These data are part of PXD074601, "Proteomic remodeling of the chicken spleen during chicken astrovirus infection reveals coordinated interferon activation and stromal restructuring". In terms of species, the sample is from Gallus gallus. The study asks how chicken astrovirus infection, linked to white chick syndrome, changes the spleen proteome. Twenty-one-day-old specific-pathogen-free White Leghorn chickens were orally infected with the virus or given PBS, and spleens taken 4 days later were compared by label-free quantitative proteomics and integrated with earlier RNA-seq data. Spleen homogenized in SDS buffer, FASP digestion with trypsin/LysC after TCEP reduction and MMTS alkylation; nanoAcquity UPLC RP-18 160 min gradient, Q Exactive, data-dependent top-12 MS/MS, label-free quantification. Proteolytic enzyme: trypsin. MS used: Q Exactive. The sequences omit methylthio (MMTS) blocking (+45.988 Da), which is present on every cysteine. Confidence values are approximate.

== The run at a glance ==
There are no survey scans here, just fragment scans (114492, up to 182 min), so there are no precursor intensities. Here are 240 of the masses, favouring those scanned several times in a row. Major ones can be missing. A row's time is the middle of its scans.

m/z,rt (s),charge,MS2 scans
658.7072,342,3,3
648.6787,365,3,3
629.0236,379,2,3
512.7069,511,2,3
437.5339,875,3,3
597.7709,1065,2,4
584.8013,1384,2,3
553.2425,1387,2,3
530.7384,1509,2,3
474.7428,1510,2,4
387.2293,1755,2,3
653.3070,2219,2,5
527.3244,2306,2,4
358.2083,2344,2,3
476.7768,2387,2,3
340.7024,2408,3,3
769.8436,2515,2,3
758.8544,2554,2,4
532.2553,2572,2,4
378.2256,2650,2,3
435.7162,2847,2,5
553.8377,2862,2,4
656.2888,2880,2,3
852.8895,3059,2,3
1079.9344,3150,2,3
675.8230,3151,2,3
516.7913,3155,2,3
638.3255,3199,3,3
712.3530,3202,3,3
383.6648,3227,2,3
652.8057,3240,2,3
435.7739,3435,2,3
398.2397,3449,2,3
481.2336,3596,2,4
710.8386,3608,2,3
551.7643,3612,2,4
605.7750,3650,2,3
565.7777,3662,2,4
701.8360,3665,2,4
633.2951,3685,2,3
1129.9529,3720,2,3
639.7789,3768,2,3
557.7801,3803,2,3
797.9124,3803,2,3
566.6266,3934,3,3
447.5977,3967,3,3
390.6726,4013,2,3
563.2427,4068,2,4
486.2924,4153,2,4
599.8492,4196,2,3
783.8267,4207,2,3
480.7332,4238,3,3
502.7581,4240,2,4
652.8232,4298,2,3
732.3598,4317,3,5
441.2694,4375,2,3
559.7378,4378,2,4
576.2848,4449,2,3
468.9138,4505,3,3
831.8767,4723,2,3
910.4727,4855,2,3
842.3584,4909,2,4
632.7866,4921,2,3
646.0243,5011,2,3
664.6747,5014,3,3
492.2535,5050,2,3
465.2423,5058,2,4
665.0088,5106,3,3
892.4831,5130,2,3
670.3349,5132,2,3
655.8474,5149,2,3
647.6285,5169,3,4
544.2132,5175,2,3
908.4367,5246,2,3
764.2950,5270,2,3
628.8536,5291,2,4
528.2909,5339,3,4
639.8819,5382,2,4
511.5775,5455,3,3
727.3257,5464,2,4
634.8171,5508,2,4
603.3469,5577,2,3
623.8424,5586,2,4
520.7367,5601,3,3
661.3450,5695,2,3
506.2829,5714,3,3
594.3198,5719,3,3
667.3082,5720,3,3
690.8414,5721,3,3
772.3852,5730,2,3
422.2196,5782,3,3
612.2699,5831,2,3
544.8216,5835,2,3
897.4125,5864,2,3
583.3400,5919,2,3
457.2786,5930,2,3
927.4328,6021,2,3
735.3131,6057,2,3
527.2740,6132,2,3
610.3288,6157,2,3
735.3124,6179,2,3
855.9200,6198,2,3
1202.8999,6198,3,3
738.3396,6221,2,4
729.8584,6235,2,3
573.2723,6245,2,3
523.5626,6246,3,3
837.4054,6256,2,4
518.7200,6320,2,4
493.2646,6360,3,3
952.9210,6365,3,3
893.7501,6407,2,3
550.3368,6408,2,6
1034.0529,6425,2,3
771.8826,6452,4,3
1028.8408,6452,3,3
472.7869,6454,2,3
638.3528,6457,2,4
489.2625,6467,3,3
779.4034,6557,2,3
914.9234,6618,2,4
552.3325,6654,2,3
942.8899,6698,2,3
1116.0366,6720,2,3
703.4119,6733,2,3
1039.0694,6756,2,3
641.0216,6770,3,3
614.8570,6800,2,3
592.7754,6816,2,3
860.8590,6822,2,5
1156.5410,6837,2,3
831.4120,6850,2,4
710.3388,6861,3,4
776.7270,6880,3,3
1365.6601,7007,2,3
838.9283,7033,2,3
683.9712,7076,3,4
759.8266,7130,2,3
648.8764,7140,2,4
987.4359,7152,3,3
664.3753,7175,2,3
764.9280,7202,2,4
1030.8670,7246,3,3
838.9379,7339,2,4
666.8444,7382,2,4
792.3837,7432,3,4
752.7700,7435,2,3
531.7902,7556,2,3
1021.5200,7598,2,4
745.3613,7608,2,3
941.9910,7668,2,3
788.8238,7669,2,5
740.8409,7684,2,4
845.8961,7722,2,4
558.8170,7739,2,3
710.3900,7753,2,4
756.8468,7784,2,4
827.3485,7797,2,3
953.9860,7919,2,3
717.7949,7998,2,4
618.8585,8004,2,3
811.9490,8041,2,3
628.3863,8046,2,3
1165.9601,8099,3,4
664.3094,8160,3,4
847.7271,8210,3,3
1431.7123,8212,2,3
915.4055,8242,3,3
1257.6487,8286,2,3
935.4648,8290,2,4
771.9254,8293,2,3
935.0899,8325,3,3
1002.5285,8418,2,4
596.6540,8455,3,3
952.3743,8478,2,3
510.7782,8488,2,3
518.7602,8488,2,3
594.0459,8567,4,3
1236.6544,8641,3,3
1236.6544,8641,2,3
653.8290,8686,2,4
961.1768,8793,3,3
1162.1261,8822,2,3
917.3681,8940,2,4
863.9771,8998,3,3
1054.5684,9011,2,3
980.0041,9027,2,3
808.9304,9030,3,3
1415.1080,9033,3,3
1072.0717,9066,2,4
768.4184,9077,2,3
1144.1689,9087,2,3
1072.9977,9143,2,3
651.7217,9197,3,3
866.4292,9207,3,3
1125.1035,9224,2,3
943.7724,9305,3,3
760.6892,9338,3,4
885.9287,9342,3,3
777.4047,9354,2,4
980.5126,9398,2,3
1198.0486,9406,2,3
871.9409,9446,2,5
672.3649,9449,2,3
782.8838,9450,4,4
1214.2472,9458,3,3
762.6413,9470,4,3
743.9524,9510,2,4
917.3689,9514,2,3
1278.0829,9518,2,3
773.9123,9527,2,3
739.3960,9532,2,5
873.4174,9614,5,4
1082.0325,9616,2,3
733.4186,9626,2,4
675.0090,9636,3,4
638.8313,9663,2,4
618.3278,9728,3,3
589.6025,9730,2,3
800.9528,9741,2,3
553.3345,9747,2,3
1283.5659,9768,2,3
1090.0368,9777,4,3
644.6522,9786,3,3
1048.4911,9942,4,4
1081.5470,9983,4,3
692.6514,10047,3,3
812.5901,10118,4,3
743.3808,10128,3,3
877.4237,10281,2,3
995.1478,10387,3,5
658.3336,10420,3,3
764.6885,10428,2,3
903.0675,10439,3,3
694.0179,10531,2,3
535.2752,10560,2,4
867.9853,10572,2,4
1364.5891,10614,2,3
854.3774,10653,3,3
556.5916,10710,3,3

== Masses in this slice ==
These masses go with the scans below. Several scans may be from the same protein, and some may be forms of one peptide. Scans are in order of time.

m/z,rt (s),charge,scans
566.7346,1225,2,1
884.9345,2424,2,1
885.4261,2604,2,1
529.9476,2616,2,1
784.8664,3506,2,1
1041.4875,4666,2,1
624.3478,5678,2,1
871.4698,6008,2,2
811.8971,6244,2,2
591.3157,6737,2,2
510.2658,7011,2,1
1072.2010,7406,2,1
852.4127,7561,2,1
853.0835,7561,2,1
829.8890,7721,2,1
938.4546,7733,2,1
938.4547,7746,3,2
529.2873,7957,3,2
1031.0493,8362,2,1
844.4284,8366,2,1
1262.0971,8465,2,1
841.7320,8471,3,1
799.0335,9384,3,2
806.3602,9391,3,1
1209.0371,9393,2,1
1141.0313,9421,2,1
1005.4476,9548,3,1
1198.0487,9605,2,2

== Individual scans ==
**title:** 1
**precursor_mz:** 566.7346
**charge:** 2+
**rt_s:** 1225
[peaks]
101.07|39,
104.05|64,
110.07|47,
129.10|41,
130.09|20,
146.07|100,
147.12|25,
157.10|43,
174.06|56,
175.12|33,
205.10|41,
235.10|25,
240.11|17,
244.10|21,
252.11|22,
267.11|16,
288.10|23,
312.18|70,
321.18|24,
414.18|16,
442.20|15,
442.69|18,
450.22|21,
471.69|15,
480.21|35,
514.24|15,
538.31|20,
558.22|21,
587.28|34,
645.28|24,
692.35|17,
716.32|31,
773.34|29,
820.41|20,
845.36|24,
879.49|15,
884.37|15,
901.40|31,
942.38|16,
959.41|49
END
Proposed peptide: [Acetyl]-MNEEHESSK
Match confidence: confident
Source protein: Phosphoinositide 3-kinase adapter protein 1 (PIK3AP1, Q9DDT2)
Matched peaks:
immonium M 104.05
immonium H 110.07
y1-NH3 130.09
int EH 267.11
b2 288.10
y3 321.18
y7-H2O²⁺ 414.18
y4 450.22
y8-NH3²⁺ 471.69
y8²⁺ 480.21
parent-NH3²⁺ 558.22
y5 587.28
y6 716.32
y7 845.36
y8-NH3 942.38
y8 959.41
Probable co-eluting peptide: TMQQMSDHR (2+), giving y2 312.18, y4 514.24, y5 645.28, y6 773.34, y7 901.40

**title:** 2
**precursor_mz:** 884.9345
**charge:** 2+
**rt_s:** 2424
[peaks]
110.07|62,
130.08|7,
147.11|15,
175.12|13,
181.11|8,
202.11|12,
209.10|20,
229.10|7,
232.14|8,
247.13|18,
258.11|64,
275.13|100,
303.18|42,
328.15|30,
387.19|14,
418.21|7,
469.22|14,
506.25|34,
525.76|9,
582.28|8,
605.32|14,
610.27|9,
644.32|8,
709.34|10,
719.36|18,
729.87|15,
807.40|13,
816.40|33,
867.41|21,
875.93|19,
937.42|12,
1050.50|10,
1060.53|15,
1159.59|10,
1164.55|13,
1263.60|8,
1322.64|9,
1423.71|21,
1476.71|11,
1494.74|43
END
Proposed peptide: HHATYVNNLNVTEEK
Match confidence: confident
Source protein: Superoxide dismutase (SOD2, A0A8V0XLB9)
Matched peaks:
immonium H 110.07
y1-NH3 130.08
y1 147.11
int HA-CO 181.11
int HA 209.10
a2 247.13
b2 275.13
b3-H2O 328.15
y3-H2O 387.19
b8²⁺ 469.22
y4 506.25
b9²⁺ 525.76
a5 582.28
y5 605.32
b5 610.27
b6 709.34
y6 719.36
y14-H2O²⁺ 807.40
y14²⁺ 816.40
parent-H2O²⁺ 875.93
b8 937.42
b9 1050.50
y9 1060.53
y10 1159.59
b10 1164.55
b11 1263.60
y11 1322.64
y12 1423.71
b13-NH3 1476.71
y13 1494.74

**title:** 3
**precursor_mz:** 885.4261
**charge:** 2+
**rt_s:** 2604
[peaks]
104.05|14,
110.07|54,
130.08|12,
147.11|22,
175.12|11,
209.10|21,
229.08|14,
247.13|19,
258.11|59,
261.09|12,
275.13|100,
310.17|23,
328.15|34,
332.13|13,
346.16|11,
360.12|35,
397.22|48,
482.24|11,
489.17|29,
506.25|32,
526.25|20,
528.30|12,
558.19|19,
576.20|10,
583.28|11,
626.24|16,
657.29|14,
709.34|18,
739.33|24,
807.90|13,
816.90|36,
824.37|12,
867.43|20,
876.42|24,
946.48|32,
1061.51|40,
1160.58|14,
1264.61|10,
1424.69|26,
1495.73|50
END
Against scan 2, this peptide measures about 0.98 Da heavier. Shared peaks include that scan's b2, b6, y1 and y4. Shifted by that mass, divided by the ion's charge: that scan's b9²⁺ to 526.25, b11 to 1264.61, y9 to 1061.51, y10 to 1160.58, y12 to 1424.69.
Proposed peptide: HHATYVN[Deamidated]NLNVTEEK
Match confidence: confident
Source protein: Superoxide dismutase (SOD2, A0A8V0XLB9)
Matched peaks:
immonium H 110.07
y1 147.11
int HA 209.10
a2 247.13
b2 275.13
b3-H2O 328.15
b3 346.16
y4 506.25
b9²⁺ 526.25
b10²⁺ 583.28
b6 709.34
y14-H2O²⁺ 807.90
y14²⁺ 816.90
b7 824.37
parent-H2O²⁺ 876.42
y8 946.48
y9 1061.51
y10 1160.58
b11 1264.61
y12 1424.69
y13 1495.73

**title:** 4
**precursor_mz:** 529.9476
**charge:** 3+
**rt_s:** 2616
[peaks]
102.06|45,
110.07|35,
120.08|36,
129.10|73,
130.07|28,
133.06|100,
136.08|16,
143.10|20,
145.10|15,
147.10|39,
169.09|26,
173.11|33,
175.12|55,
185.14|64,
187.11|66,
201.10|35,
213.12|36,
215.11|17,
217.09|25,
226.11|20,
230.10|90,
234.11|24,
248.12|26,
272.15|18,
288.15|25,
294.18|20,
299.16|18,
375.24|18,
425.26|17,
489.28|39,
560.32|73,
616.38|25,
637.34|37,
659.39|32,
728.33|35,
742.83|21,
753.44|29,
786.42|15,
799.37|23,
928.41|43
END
Proposed peptide: STGEHLVVQPDHIR
Match confidence: possible
Source protein: Phosphoinositide 3-kinase adapter protein 1 (PIK3AP1, Q9DDT2), if the peptide is right
Matched peaks:
immonium E 102.06
immonium H 110.07
y1 175.12
y3 425.26
y5 637.34

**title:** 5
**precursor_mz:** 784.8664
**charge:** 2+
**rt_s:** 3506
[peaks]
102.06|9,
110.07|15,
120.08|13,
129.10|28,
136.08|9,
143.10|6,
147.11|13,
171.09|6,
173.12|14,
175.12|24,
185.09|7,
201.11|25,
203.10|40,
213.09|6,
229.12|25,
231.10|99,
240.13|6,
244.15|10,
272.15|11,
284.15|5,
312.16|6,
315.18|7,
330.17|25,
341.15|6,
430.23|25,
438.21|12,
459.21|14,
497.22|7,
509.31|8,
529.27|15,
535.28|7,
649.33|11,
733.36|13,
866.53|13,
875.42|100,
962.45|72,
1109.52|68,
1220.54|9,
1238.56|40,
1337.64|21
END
Proposed peptide: TEVEFSPENSSSVR at M+1
Match confidence: confident
Source protein: Phosphoinositide 3-kinase adapter protein 1 (PIK3AP1, Q9DDT2)
Matched peaks:
immonium E 102.06
immonium F 120.08
y1 175.12
int SP 185.09
a2 203.10
b2-H2O 213.09
int EV 229.12
b2 231.10
b3-H2O 312.16
b3 330.17
y8²⁺ 438.21
b4 459.21
y5 535.28
y6 649.33
y8 875.42
y9 962.45
y10 1109.52
y11 1238.56
y12 1337.64

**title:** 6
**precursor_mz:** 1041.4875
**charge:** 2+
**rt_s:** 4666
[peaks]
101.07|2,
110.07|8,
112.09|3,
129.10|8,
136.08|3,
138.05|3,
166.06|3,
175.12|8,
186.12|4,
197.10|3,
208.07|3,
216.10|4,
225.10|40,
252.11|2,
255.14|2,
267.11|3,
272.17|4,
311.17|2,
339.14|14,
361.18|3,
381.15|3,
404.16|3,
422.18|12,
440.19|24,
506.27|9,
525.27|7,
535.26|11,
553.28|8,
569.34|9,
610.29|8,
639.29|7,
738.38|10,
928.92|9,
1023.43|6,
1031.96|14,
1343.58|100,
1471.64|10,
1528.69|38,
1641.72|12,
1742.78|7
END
Proposed peptide: SHNTLGKPECGIYEYAPR at M+1
Match confidence: confident
Source protein: Phosphoinositide 3-kinase adapter protein 1 (PIK3AP1, Q9DDT2)
Matched peaks:
immonium H 110.07
immonium R-NH3 112.09
immonium Y 136.08
y1 175.12
int GK 186.12
a2 197.10
int NT 216.10
b2 225.10
int HN 252.11
y2-NH3 255.14
y2 272.17
b3 339.14
b4-H2O 422.18
b4 440.19
y4 506.27
b5-H2O 535.26
b5 553.28
b6 610.29
b7 738.38
y16²⁺ 928.92
parent-H2O²⁺ 1031.96
y11 1343.58
y13 1528.69

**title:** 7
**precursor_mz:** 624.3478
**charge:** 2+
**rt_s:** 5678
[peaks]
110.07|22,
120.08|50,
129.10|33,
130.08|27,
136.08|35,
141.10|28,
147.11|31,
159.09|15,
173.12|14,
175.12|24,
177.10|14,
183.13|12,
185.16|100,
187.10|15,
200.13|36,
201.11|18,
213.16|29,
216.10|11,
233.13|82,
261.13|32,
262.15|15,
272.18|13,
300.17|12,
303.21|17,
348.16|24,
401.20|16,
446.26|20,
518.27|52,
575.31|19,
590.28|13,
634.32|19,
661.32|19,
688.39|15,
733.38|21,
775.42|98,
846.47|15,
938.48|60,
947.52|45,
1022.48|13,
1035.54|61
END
Proposed peptide: IVPYSIEALDK
Match confidence: confident
Source protein: Phosphoinositide 3-kinase adapter protein 1 (PIK3AP1, Q9DDT2)
Matched peaks:
immonium Y 136.08
y1 147.11
int PYS 348.16
int SIEA 401.20
y4 446.26
y9²⁺ 518.27
y5 575.31
int PYSIE 590.28
int PYSIEA 661.32
y6 688.39
y7 775.42
y8 938.48
y9 1035.54

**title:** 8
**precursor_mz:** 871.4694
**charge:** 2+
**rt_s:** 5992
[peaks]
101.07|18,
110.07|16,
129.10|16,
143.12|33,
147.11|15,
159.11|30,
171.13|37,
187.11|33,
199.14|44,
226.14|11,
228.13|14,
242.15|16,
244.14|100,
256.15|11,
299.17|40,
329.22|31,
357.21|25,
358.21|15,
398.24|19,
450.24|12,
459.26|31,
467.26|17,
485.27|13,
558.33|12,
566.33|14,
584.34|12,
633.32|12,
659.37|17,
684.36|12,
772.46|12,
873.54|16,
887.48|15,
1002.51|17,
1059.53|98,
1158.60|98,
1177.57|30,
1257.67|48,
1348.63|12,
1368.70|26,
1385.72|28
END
Proposed peptide: SVGIQVVGDDLTVTNPK
Match confidence: confident
Source protein: Alpha-enolase (ENO1, P51913)
Matched peaks:
y1 147.11
a2 159.11
b2 187.11
int QV 228.13
int GIQ 299.17
a4 329.22
b4 357.21
y3 358.21
int VGIQ 398.24
y4 459.26
b5-H2O 467.26
b5 485.27
y5 558.33
b6-H2O 566.33
b6 584.34
y6 659.37
y13-H2O²⁺ 684.36
y7 772.46
y8 887.48
y9 1002.51
y10 1059.53
y11 1158.60
y12 1257.67
y13-NH3 1368.70
y13 1385.72

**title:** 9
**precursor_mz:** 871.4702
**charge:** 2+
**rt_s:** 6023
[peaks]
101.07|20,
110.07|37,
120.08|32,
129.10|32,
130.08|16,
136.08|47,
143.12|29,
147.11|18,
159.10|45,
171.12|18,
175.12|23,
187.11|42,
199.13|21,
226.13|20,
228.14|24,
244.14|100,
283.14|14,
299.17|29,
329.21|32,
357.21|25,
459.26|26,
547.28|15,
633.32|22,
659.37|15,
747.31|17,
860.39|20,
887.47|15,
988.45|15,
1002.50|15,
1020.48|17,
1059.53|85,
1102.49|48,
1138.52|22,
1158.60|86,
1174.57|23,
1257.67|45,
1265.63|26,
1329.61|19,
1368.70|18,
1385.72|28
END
The same precursor as scan 8. Recurring here: that scan's y4, y6, y8, y9, y10, y11, y12 and y13.
Proposed peptide: SVGIQVVGDDLTVTNPK
Match confidence: confident
Source protein: Alpha-enolase (ENO1, P51913)
Matched peaks:
immonium Q 101.07
y1 147.11
b2 187.11
int GIQ 299.17
b4 357.21
y4 459.26
y6 659.37
y8 887.47
y9 1002.50
y10 1059.53
y11 1158.60
y12 1257.67
y13-NH3 1368.70
y13 1385.72

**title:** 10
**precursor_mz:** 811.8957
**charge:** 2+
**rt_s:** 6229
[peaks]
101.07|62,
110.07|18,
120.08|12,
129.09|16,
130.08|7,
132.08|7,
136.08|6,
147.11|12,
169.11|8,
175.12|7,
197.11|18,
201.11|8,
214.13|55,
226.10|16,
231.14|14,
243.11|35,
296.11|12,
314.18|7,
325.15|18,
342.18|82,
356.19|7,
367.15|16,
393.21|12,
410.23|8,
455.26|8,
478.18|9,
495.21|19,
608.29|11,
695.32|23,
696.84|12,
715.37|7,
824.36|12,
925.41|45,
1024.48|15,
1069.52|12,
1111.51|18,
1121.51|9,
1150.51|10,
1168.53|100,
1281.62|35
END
Proposed peptide: VNQIGSVTESLQACK
Match confidence: likely
Other candidates: VNQIGSVTESIQACK [unlikely]
Source protein: Alpha-enolase (ENO1, P51913) (or a close relative)
Matched peaks (best match):
immonium Q 101.07
int NQ 243.11
y2 296.11
b3-NH3 325.15
b3 342.18
int NQI 356.19
y3 367.15
b4 455.26
y4-NH3 478.18
y4 495.21
y5 608.29
y6 695.32
y7 824.36
y8 925.41
y9 1024.48
y10 1111.51
y11-H2O 1150.51
y11 1168.53
y12 1281.62

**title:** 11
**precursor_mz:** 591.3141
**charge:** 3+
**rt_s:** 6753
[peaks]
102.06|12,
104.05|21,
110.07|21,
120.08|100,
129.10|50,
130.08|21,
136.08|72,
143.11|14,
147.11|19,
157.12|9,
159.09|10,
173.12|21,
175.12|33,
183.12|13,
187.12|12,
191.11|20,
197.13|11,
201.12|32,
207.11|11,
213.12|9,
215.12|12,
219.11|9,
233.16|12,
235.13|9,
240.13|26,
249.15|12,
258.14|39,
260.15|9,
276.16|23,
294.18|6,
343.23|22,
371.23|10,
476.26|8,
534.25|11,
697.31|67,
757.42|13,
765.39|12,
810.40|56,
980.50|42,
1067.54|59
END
Proposed peptide: not identified
A peptide near this m/z would explain some peaks: ISGLIYEETR (2+), giving y1 175.12, b2 201.12, b3 258.14, b4 371.23, y4 534.25, y5 697.31, y6 810.40, y8 980.50, y9 1067.54

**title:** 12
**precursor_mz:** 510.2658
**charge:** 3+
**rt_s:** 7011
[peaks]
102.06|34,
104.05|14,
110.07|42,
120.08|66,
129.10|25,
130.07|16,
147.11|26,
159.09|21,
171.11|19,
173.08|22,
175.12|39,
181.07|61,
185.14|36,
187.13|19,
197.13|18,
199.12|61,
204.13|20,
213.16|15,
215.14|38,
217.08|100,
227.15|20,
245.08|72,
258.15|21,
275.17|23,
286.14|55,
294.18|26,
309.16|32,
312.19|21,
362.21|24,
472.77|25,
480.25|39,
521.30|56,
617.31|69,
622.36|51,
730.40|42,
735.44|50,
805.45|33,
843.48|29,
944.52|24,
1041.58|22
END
Proposed peptide: DEELPTLLHFSAR at M+1
Match confidence: confident
Source protein: Phosphoinositide 3-kinase adapter protein 1 (PIK3AP1, Q9DDT2)
Matched peaks:
immonium E 102.06
immonium H 110.07
immonium F 120.08
y1 175.12
int TL-H2O 197.13
int TL 215.14
a2 217.08
b2 245.08
int LPT-H2O 294.18
y5²⁺ 309.16
int LPT 312.19
y8²⁺ 472.77
y4 480.25
y9²⁺ 521.30
y5 617.31
y6 730.40
y7 843.48
y8 944.52
y9 1041.58

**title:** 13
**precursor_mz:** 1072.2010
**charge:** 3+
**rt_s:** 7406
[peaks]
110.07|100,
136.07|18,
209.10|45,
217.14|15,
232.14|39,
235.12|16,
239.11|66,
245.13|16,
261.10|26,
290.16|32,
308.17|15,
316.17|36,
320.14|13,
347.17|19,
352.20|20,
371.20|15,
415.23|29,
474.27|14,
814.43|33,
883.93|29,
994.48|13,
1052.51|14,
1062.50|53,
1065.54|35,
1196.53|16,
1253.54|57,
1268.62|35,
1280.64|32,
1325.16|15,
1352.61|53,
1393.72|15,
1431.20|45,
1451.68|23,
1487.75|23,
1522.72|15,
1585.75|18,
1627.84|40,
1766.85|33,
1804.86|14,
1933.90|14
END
Proposed peptide: HTLPDLPYDYGALEPHISAEIMQLHHSK at M+2
Match confidence: probable
Source protein: Superoxide dismutase (SOD2, A0A8V0XLB9)
Matched peaks:
immonium H 110.07
immonium Y 136.07
int PH 235.12
b2 239.11
b3 352.20
y3 371.20
y14²⁺ 814.43
b9 1052.51
parent-H2O³⁺ 1065.54
y22²⁺ 1268.62
y11 1280.64
y23²⁺ 1325.16
y12 1393.72
y25²⁺ 1431.20
y26²⁺ 1487.75
b14 1585.75
y14 1627.84

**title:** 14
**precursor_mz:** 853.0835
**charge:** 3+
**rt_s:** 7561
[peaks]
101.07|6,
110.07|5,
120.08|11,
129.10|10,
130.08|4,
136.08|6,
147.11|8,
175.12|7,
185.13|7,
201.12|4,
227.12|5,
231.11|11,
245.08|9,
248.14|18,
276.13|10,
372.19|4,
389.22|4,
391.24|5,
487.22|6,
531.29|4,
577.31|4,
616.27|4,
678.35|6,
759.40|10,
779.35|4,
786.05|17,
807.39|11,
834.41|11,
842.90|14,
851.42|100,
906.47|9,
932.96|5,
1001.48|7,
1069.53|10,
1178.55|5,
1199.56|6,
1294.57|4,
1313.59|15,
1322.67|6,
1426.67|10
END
Proposed peptide: HGFKDLRQ[Deamidated]FIDEYVETADMLK at M+1
Match confidence: likely
Other candidates: HGFKDLRQFIDEYVETADMLK at M+2 [unlikely]
Source protein: Phosphoinositide 3-kinase adapter protein 1 (PIK3AP1, Q9DDT2)
Matched peaks (best match):
immonium H 110.07
immonium F 120.08
immonium Y 136.08
y1 147.11
b4-NH3²⁺ 227.12
y3 391.24
y5 577.31
y6 678.35
y7 807.39
y14-H2O²⁺ 842.90
y8 906.47
y9 1069.53
y11 1313.59
y12 1426.67

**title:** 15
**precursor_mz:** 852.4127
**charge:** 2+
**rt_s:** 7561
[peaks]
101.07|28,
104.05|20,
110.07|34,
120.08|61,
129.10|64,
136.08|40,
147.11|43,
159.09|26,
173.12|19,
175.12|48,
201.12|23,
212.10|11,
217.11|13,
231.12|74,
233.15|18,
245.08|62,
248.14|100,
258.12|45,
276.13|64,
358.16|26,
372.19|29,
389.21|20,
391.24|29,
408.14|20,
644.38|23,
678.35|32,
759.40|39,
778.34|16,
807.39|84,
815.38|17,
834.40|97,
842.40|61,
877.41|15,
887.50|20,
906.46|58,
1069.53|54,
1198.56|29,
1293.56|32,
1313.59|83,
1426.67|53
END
Proposed peptide: QFIDEYVETADMLK at M+2
Match confidence: confident
Source protein: Phosphoinositide 3-kinase adapter protein 1 (PIK3AP1, Q9DDT2)
Matched peaks:
a1 101.07
immonium M 104.05
immonium F 120.08
immonium Y 136.08
y1 147.11
int DE 245.08
a2 248.14
b2-H2O 258.12
b2 276.13
int IDE 358.16
b3-NH3 372.19
b3 389.21
y3 391.24
int DEY 408.14
y6 678.35
b6-H2O 778.34
y7 807.39
parent-H2O²⁺ 842.40
b7-H2O 877.41
y8 906.46
y9 1069.53
y10 1198.56
b11-H2O 1293.56
y11 1313.59
y12 1426.67

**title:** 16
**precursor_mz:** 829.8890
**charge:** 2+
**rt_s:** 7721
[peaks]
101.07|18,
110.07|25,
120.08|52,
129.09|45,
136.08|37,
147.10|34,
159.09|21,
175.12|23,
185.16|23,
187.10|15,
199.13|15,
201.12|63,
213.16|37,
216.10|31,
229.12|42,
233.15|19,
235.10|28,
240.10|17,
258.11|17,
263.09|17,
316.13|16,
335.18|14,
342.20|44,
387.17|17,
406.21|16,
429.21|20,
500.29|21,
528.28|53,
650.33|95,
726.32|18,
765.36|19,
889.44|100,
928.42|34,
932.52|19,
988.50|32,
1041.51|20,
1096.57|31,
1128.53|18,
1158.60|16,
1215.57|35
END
Proposed peptide: DLSQSSIYDPFAGMK
Match confidence: confident
Source protein: Phosphoinositide 3-kinase adapter protein 1 (PIK3AP1, Q9DDT2)
Matched peaks:
immonium Q 101.07
immonium F 120.08
immonium Y 136.08
a2 201.12
b2 229.12
y3 335.18
y4 406.21
y6 650.33
y7 765.36
y8 928.42
y9 1041.51
y10 1128.53
y11 1215.57

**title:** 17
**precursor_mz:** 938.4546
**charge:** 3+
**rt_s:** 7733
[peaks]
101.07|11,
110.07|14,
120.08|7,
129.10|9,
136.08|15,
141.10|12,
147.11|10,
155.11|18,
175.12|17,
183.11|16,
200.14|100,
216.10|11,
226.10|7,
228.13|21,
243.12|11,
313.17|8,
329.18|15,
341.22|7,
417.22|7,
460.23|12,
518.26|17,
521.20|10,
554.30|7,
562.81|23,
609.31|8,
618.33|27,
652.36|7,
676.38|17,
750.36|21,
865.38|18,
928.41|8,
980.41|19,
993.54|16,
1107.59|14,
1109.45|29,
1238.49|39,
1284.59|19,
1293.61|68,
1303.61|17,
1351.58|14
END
Proposed peptide: NIPASGLHLFGINQLEEDDMTTNQR
Match confidence: probable
Source protein: Phosphoinositide 3-kinase adapter protein 1 (PIK3AP1, Q9DDT2)
Matched peaks:
immonium Q 101.07
immonium H 110.07
immonium F 120.08
y1 175.12
a2 200.14
int TN 216.10
b2 228.13
int ASGL 329.18
y3 417.22
y4 518.26
b11²⁺ 554.30
y6 750.36
y7 865.38
y8 980.41
b11 1107.59
y9 1109.45
y10 1238.49
y23-H2O²⁺ 1284.59
y23²⁺ 1293.61
y11 1351.58

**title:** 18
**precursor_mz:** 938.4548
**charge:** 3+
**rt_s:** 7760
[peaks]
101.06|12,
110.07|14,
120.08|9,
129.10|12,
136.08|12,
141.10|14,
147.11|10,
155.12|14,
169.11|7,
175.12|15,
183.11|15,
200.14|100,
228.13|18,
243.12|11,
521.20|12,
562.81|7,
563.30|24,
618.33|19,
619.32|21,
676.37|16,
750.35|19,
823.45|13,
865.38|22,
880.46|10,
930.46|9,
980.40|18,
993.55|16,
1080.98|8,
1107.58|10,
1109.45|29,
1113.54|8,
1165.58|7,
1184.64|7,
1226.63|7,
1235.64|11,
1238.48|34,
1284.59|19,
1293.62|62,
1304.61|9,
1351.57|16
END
The same precursor as scan 17 and at about the same time. The peaks in common include that scan's y1, y6, y7, y8, y9, y10, y11 and y23²⁺.
Proposed peptide: NIPASGLHLFGINQLEEDDMTTNQR
Match confidence: probable
Source protein: Phosphoinositide 3-kinase adapter protein 1 (PIK3AP1, Q9DDT2)
Matched peaks:
immonium H 110.07
immonium F 120.08
y1 175.12
a2 200.14
b2 228.13
y5 619.32
y6 750.35
y7 865.38
y8 980.40
y18²⁺ 1080.98
b11 1107.58
y9 1109.45
y10 1238.48
y23-H2O²⁺ 1284.59
y23²⁺ 1293.62
y11 1351.57

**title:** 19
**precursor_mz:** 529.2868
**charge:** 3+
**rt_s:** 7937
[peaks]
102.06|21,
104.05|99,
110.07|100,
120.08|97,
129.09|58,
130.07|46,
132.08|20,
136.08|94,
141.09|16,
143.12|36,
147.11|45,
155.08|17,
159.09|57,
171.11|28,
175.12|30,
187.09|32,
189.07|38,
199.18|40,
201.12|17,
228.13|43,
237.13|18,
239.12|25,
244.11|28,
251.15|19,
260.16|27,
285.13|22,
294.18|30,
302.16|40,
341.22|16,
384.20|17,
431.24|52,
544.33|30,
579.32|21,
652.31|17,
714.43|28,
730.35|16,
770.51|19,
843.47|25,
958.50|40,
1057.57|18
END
Proposed peptide: MGILNVDEAVLHFK
Match confidence: confident
Source protein: Phosphoinositide 3-kinase adapter protein 1 (PIK3AP1, Q9DDT2)
Matched peaks:
immonium E 102.06
immonium M 104.05
immonium H 110.07
immonium F 120.08
y1 147.11
b2 189.07
int LN 228.13
int LH 251.15
int HF 285.13
y2 294.18
b3 302.16
int ILN 341.22
y3 431.24
y4 544.33
y6 714.43
y7 843.47
y8 958.50
y9 1057.57

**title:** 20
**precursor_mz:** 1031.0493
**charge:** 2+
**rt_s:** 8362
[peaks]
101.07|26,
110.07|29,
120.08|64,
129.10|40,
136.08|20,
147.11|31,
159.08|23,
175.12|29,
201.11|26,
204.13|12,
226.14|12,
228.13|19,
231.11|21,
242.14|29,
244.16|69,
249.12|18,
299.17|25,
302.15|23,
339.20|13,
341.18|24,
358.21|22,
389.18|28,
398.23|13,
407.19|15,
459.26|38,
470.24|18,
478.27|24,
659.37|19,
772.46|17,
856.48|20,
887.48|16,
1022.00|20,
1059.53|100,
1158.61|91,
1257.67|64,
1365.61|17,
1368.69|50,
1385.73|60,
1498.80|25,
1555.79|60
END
Against scan 9, the neutral mass is about 319.16 Da heavier. The peaks in common include that scan's y1, y4, y6, y8, y10, y11, y12 and y13.
Proposed peptide: FTASVGIQVVGDDLTVTNPK
Match confidence: confident
Source protein: Alpha-enolase (ENO1, P51913)
Matched peaks:
immonium Q 101.07
immonium F 120.08
y1-H2O 129.10
y1 147.11
int QV 228.13
b2-H2O 231.11
b2 249.12
int GIQ 299.17
b3-H2O 302.15
y3-NH3 341.18
y3 358.21
b4-H2O 389.18
b4 407.19
y4 459.26
y6 659.37
y7 772.46
y8 887.48
y10 1059.53
y11 1158.61
y12 1257.67
y13 1385.73
y14 1498.80

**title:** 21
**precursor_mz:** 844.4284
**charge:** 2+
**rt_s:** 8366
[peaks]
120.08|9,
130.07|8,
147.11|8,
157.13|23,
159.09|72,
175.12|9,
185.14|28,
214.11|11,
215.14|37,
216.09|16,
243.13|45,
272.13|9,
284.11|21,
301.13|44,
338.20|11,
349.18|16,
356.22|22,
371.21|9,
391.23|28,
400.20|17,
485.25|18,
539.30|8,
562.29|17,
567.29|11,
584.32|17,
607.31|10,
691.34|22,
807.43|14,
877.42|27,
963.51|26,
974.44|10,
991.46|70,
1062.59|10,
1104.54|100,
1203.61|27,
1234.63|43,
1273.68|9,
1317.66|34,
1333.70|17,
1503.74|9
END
Proposed peptide: AIWNVINWENVSSR
Match confidence: confident
Source protein: Superoxide dismutase (SOD2, A0A8V0XLB9)
Matched peaks:
immonium W 159.09
y1 175.12
int WN 301.13
y3 349.18
b3 371.21
int WNV 400.20
b4 485.25
y5 562.29
b5-NH3 567.29
b5 584.32
y6 691.34
y7 877.42
y8-NH3 974.44
y8 991.46
y9 1104.54
y10 1203.61
y11 1317.66
y12 1503.74
Probable co-eluting peptide: EILVGDVGVTVTDPFK (2+), giving y1 147.11, b2 243.13, b3 356.22, y3 391.23, y5 607.31, y7 807.43, y9 963.51, y10 1062.59, y12 1234.63, y13 1333.70

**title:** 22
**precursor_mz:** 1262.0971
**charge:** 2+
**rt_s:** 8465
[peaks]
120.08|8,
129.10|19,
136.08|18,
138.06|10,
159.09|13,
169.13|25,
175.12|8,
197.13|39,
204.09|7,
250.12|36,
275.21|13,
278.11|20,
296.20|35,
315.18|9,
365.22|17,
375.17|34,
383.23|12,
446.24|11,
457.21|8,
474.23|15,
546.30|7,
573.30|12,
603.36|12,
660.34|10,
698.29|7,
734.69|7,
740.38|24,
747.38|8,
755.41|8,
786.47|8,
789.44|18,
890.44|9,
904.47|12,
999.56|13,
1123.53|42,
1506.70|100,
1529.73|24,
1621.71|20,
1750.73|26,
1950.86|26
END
Proposed peptide: NYPVVSIEDPFDQDDWAAWKK
Match confidence: confident
Source protein: Alpha-enolase (ENO1, P51913)
Matched peaks:
immonium F 120.08
y1-H2O 129.10
immonium Y 136.08
immonium W 159.09
int PV-CO 169.13
int PV 197.13
a2 250.12
y2 275.21
b2 278.11
int PVV 296.20
int WK 315.18
b3 375.17
int PVVS 383.23
a4 446.24
b4-NH3 457.21
b4 474.23
b5 573.30
y5 603.36
b6 660.34
b7-H2O 755.41
y6 789.44
y7 904.47
y19²⁺ 1123.53
y12 1506.70
y13 1621.71
y16 1950.86

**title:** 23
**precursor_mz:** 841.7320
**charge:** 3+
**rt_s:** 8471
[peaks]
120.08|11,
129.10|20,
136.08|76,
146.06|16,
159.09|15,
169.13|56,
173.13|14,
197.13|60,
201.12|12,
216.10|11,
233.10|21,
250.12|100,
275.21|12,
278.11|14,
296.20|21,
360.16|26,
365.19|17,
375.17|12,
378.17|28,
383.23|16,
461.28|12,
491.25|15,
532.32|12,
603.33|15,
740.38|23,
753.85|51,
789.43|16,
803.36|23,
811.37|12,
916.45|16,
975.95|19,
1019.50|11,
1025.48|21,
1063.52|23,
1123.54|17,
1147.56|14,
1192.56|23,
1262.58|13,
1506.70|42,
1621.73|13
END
The same neutral mass as scan 22, at another charge and at about the same time. The peaks in common include that scan's b2, b3, y2, y6, y12, y13 and y19²⁺.
Proposed peptide: NYPVVSIEDPFDQDDWAAWKK
Match confidence: confident
Source protein: Alpha-enolase (ENO1, P51913)
Matched peaks:
immonium F 120.08
y1-H2O 129.10
immonium Y 136.08
immonium W 159.09
int PV-CO 169.13
int PV 197.13
a2 250.12
y2 275.21
b2 278.11
int PVV 296.20
int DPF 360.16
b3 375.17
int PVVS 383.23
y3 461.28
y4 532.32
y12²⁺ 753.85
y6 789.43
y13²⁺ 811.37
y16²⁺ 975.95
y8 1019.50
y17²⁺ 1025.48
y19²⁺ 1123.54
y9 1147.56
y10 1262.58
y12 1506.70
y13 1621.73

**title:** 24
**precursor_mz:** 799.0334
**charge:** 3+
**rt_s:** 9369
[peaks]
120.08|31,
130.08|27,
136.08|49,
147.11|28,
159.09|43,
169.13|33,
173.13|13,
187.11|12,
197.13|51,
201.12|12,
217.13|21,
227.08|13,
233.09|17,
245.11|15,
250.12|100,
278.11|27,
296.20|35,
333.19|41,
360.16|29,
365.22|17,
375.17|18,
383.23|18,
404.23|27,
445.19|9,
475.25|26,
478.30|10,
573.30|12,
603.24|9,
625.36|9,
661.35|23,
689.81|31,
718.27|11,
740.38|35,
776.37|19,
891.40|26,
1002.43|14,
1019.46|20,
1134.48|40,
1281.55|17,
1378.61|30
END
Relative to scan 23, this peptide measures about 128.10 Da lighter. Shared peaks include scan 23's b3. Moved by the same mass: that scan's y2 to 147.11 (y1 here), y3 to 333.19 (y2 here), y4 to 404.23 (y3 here), y6 to 661.35 (y5 here), y8 to 891.40 (y7 here).
Proposed peptide: NYPVVSIEDPFDQDDWAAWK
Match confidence: confident
Source protein: Alpha-enolase (ENO1, P51913)
Matched peaks:
immonium F 120.08
immonium Y 136.08
y1 147.11
immonium W 159.09
int SI-CO 173.13
int VS 187.11
int PV 197.13
int SI 201.12
a2 250.12
int PVV 296.20
y2 333.19
int DPF 360.16
b3 375.17
int PVVS 383.23
y3 404.23
int SIED 445.19
b5 573.30
int PFDQD 603.24
y5 661.35
y11²⁺ 689.81
int PFDQDD 718.27
y6 776.37
y7 891.40
y8-NH3 1002.43
y8 1019.46
y9 1134.48
y10 1281.55
y11 1378.61

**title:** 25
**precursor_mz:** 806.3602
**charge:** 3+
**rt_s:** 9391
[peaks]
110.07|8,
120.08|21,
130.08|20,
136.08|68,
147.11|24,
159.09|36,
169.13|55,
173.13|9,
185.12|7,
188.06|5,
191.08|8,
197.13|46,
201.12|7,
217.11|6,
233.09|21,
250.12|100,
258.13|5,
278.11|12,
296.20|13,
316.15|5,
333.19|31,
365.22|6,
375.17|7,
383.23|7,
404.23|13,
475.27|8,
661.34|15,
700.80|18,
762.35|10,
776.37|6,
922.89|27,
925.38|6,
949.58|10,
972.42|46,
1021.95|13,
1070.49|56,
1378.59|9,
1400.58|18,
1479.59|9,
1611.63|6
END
Against scan 24, this peptide measures about 21.98 Da heavier. The peaks in common include scan 24's b3, y2, y3, y5 and y6. Moved by the same mass, divided by the ion's charge: scan 24's y11 to 1400.58, y11²⁺ to 700.80.
Proposed peptide: NYPVVSIEDPFDQDDWAAWK plus a sodium ion in place of a proton (+21.982 Da), site not determined
Match confidence: probable
Source protein: Alpha-enolase (ENO1, P51913)
Matched peaks:
immonium F 120.08
immonium Y 136.08
immonium W 159.09
int PV-CO 169.13
int SI-CO 173.13
int PV 197.13
int SI 201.12
a2 250.12
b2 278.11
int PVV 296.20
y2 333.19
b3 375.17
int PVVS 383.23
y3 404.23
y4 475.27
y5 661.34
y11²⁺ 700.80
y6 776.37
y15²⁺ 922.89
y16²⁺ 972.42
y17²⁺ 1021.95
y18²⁺ 1070.49
y11 1400.58

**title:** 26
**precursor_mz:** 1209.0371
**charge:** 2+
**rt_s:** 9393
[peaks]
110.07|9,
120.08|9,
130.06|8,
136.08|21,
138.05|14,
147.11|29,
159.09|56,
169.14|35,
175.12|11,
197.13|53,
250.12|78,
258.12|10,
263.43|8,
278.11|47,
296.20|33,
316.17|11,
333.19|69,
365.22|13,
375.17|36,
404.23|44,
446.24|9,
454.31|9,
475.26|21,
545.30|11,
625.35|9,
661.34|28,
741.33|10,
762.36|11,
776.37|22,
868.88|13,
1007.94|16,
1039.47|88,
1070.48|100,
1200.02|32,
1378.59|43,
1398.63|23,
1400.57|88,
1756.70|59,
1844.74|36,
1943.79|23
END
The same neutral mass as scan 25, in a different charge state and at about the same time. A modification may sit on another residue here, which would move the fragments between the two sites. The peaks in common include that scan's b2, b3, y2, y3, y4, y5, y6 and y18²⁺.
Proposed peptide: NYPVVSIEDPFDQDDWAAWK with a sodium ion in place of a proton (+21.982 Da); the site is not settled
Match confidence: probable
Source protein: Alpha-enolase (ENO1, P51913)
Matched peaks:
immonium F 120.08
immonium Y 136.08
y1 147.11
immonium W 159.09
int PV 197.13
a2 250.12
int WA 258.12
b2 278.11
int PVV 296.20
y2-NH3 316.17
y2 333.19
b3 375.17
y3 404.23
y4 475.26
y5 661.34
y6 776.37
b9 1039.47
y18²⁺ 1070.48
parent-H2O²⁺ 1200.02
y11 1378.59
b12 1398.63
b15 1756.70
y15 1844.74

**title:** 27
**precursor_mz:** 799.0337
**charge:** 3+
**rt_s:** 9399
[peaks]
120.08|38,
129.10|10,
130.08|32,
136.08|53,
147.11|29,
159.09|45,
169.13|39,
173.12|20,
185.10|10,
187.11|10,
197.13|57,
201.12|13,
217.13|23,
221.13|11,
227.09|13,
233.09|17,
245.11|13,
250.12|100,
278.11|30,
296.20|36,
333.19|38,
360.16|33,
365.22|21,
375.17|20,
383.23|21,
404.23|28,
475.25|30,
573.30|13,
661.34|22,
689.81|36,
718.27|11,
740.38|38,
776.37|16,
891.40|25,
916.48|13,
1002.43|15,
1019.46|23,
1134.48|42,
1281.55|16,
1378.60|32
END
The same precursor as scan 24. The peaks in common include that scan's y5, y6, y7, y8, y9, y10, y11 and y11²⁺.
Proposed peptide: NYPVVSIEDPFDQDDWAAWK
Match confidence: confident
Source protein: Alpha-enolase (ENO1, P51913)
Matched peaks:
immonium F 120.08
y1-H2O 129.10
immonium Y 136.08
y1 147.11
immonium W 159.09
int VS 187.11
int PV 197.13
int SI 201.12
a2 250.12
int PVV 296.20
y2 333.19
int DPF 360.16
b3 375.17
int PVVS 383.23
y3 404.23
b5 573.30
y5 661.34
y11²⁺ 689.81
int PFDQDD 718.27
y6 776.37
y7 891.40
y8-NH3 1002.43
y8 1019.46
y9 1134.48
y10 1281.55
y11 1378.60

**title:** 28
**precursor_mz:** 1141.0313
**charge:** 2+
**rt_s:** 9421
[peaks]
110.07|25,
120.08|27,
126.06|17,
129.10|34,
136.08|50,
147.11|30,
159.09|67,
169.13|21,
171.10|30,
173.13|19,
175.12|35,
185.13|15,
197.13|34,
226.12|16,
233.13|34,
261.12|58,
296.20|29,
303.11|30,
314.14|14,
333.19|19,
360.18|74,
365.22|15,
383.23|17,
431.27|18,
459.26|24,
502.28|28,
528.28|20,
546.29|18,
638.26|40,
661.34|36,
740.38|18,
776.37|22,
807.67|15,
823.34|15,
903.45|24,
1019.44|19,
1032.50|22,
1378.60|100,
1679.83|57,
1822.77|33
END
Compared with scan 24, the neutral mass is about 114.03 Da lighter. Recurring here: scan 24's y1, y2, y5, y6, y8 and y11. Moved by the same mass: scan 24's b5 to 459.26 (b4 here).
Proposed peptide: YPVVSIEDPFDQDDWAAWK
Match confidence: confident
Source protein: Alpha-enolase (ENO1, P51913)
Matched peaks:
immonium F 120.08
y1-H2O 129.10
immonium Y 136.08
y1 147.11
immonium W 159.09
int PV-CO 169.13
int PV 197.13
a2 233.13
b2 261.12
int PVV 296.20
y2 333.19
int PVVS 383.23
a4 431.27
b4 459.26
b5-H2O 528.28
b5 546.29
y5 661.34
y6 776.37
b8 903.45
y8 1019.44
y11 1378.60
y15 1822.77

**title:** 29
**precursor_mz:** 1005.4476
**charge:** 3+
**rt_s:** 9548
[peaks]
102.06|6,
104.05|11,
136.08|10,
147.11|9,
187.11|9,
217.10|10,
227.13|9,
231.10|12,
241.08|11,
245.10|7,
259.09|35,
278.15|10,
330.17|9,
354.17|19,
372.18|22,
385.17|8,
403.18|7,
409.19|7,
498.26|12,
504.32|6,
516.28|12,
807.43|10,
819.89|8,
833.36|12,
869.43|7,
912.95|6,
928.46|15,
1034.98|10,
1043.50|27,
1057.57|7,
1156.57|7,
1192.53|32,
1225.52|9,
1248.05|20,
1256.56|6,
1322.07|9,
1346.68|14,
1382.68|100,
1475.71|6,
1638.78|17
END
Proposed peptide: EELMQGEEDESVYESMAHLSTDLLMK
Match confidence: confident
Source protein: Phosphoinositide 3-kinase adapter protein 1 (PIK3AP1, Q9DDT2)
Matched peaks:
immonium M 104.05
immonium Y 136.08
y1 147.11
a2 231.10
b2-H2O 241.08
b2 259.09
y2 278.15
int TDL 330.17
b3-H2O 354.17
b3 372.18
y4 504.32
y7 807.43
y14²⁺ 819.89
y15²⁺ 869.43
y16²⁺ 912.95
y18²⁺ 1034.98
y9 1057.57
y21²⁺ 1192.53
y22-NH3²⁺ 1248.05
y22²⁺ 1256.56
y23²⁺ 1322.07
y12 1346.68
y13 1475.71
y14 1638.78
Probable co-eluting peptide: ISVSEIPELPIPDEWMR (2+), giving y6 833.36, y8 1043.50, y9 1156.57, y11 1382.68

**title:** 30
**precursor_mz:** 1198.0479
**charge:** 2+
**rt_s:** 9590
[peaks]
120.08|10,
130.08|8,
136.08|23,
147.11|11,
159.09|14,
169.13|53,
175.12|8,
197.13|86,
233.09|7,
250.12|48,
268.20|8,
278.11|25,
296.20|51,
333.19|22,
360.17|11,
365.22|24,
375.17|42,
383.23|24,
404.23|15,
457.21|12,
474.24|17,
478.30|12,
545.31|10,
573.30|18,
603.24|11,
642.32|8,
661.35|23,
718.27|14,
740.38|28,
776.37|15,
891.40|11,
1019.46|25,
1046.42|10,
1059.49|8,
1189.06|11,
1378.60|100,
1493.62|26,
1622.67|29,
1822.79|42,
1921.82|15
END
Same neutral mass as scan 27, in a different charge state, but 3 min later. Shared peaks include scan 27's y1, y2, y3, y5, y6, y7, y8 and y11.
Proposed peptide: NYPVVSIEDPFDQDDWAAWK
Match confidence: confident
Source protein: Alpha-enolase (ENO1, P51913)
Matched peaks:
immonium F 120.08
immonium Y 136.08
y1 147.11
immonium W 159.09
int PV-CO 169.13
int PV 197.13
a2 250.12
b2 278.11
int PVV 296.20
y2 333.19
b3 375.17
int PVVS 383.23
y3 404.23
b4-NH3 457.21
b4 474.24
a5 545.31
b5 573.30
int PFDQD 603.24
b6-H2O 642.32
y5 661.35
int PFDQDD 718.27
y6 776.37
y7 891.40
y8 1019.46
y18²⁺ 1059.49
y11 1378.60
y13 1622.67
y15 1822.79

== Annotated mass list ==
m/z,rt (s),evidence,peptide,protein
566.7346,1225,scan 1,[Acetyl]-MNEEHESSK,PIK3AP1
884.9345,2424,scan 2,HHATYVNNLNVTEEK,SOD2
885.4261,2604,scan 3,HHATYVN[Deamidated]NLNVTEEK,SOD2
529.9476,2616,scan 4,STGEHLVVQPDHIR (uncertain),"PIK3AP1, if the peptide is right"
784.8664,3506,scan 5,TEVEFSPENSSSVR at M+1,PIK3AP1
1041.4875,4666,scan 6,SHNTLGKPECGIYEYAPR at M+1,PIK3AP1
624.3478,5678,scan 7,IVPYSIEALDK,PIK3AP1
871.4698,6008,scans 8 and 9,SVGIQVVGDDLTVTNPK,ENO1
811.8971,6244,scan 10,VNQIGSVTESLQACK (I or L uncertain),ENO1 (or a close relative)
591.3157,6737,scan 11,unassigned,-
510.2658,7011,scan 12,DEELPTLLHFSAR at M+1,PIK3AP1
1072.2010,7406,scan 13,HTLPDLPYDYGALEPHISAEIMQLHHSK at M+2,SOD2
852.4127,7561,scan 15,QFIDEYVETADMLK at M+2,PIK3AP1
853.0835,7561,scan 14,HGFKDLRQ[Deamidated]FIDEYVETADMLK at M+1 (uncertain),PIK3AP1
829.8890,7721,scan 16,DLSQSSIYDPFAGMK,PIK3AP1
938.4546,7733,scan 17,NIPASGLHLFGINQLEEDDMTTNQR,PIK3AP1
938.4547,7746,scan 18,NIPASGLHLFGINQLEEDDMTTNQR,PIK3AP1
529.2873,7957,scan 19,MGILNVDEAVLHFK,PIK3AP1
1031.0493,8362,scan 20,FTASVGIQVVGDDLTVTNPK,ENO1
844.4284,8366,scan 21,AIWNVINWENVSSR,SOD2
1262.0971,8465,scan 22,NYPVVSIEDPFDQDDWAAWKK,ENO1
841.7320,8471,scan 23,NYPVVSIEDPFDQDDWAAWKK,ENO1
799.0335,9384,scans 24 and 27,NYPVVSIEDPFDQDDWAAWK,ENO1
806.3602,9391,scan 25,NYPVVSIEDPFDQDDWAAWK with a sodium ion in place of a proton (+21.982 Da) (unlocalised),ENO1
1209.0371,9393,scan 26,"NYPVVSIEDPFDQDDWAAWK and a sodium ion in place of a proton (+21.982 Da), position not fixed by the fragments",ENO1
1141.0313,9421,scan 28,YPVVSIEDPFDQDDWAAWK,ENO1
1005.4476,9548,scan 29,EELMQGEEDESVYESMAHLSTDLLMK,PIK3AP1
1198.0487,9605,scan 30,NYPVVSIEDPFDQDDWAAWK,ENO1

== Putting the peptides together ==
- Scans 1, 5, 6, 7, 12, 14, 15, 16, 17, 18, 19 and 29: 11 peptides of Phosphoinositide 3-kinase adapter protein 1 (PIK3AP1, Q9DDT2). These scans cover residues 169-177, 212-225, 293-303, 312-349, 386-406, 411-436, 584-598, 614-627 and 679-696 of its 800 residues. Scan 4 may belong here too.
- Scans 2, 3, 13 and 21: 3 peptides of Superoxide dismutase (SOD2, A0A8V0XLB9). These scans cover residues 28-70 and 204-217 of its 223 residues.
- Scans 8, 9, 10, 20, 22, 23, 24, 25, 26, 27, 28 and 30: 6 peptides of Alpha-enolase (ENO1, P51913). These scans cover residues 286-326 and 344-358 of its 434 residues. 1 of the peptides could also come from a close relative.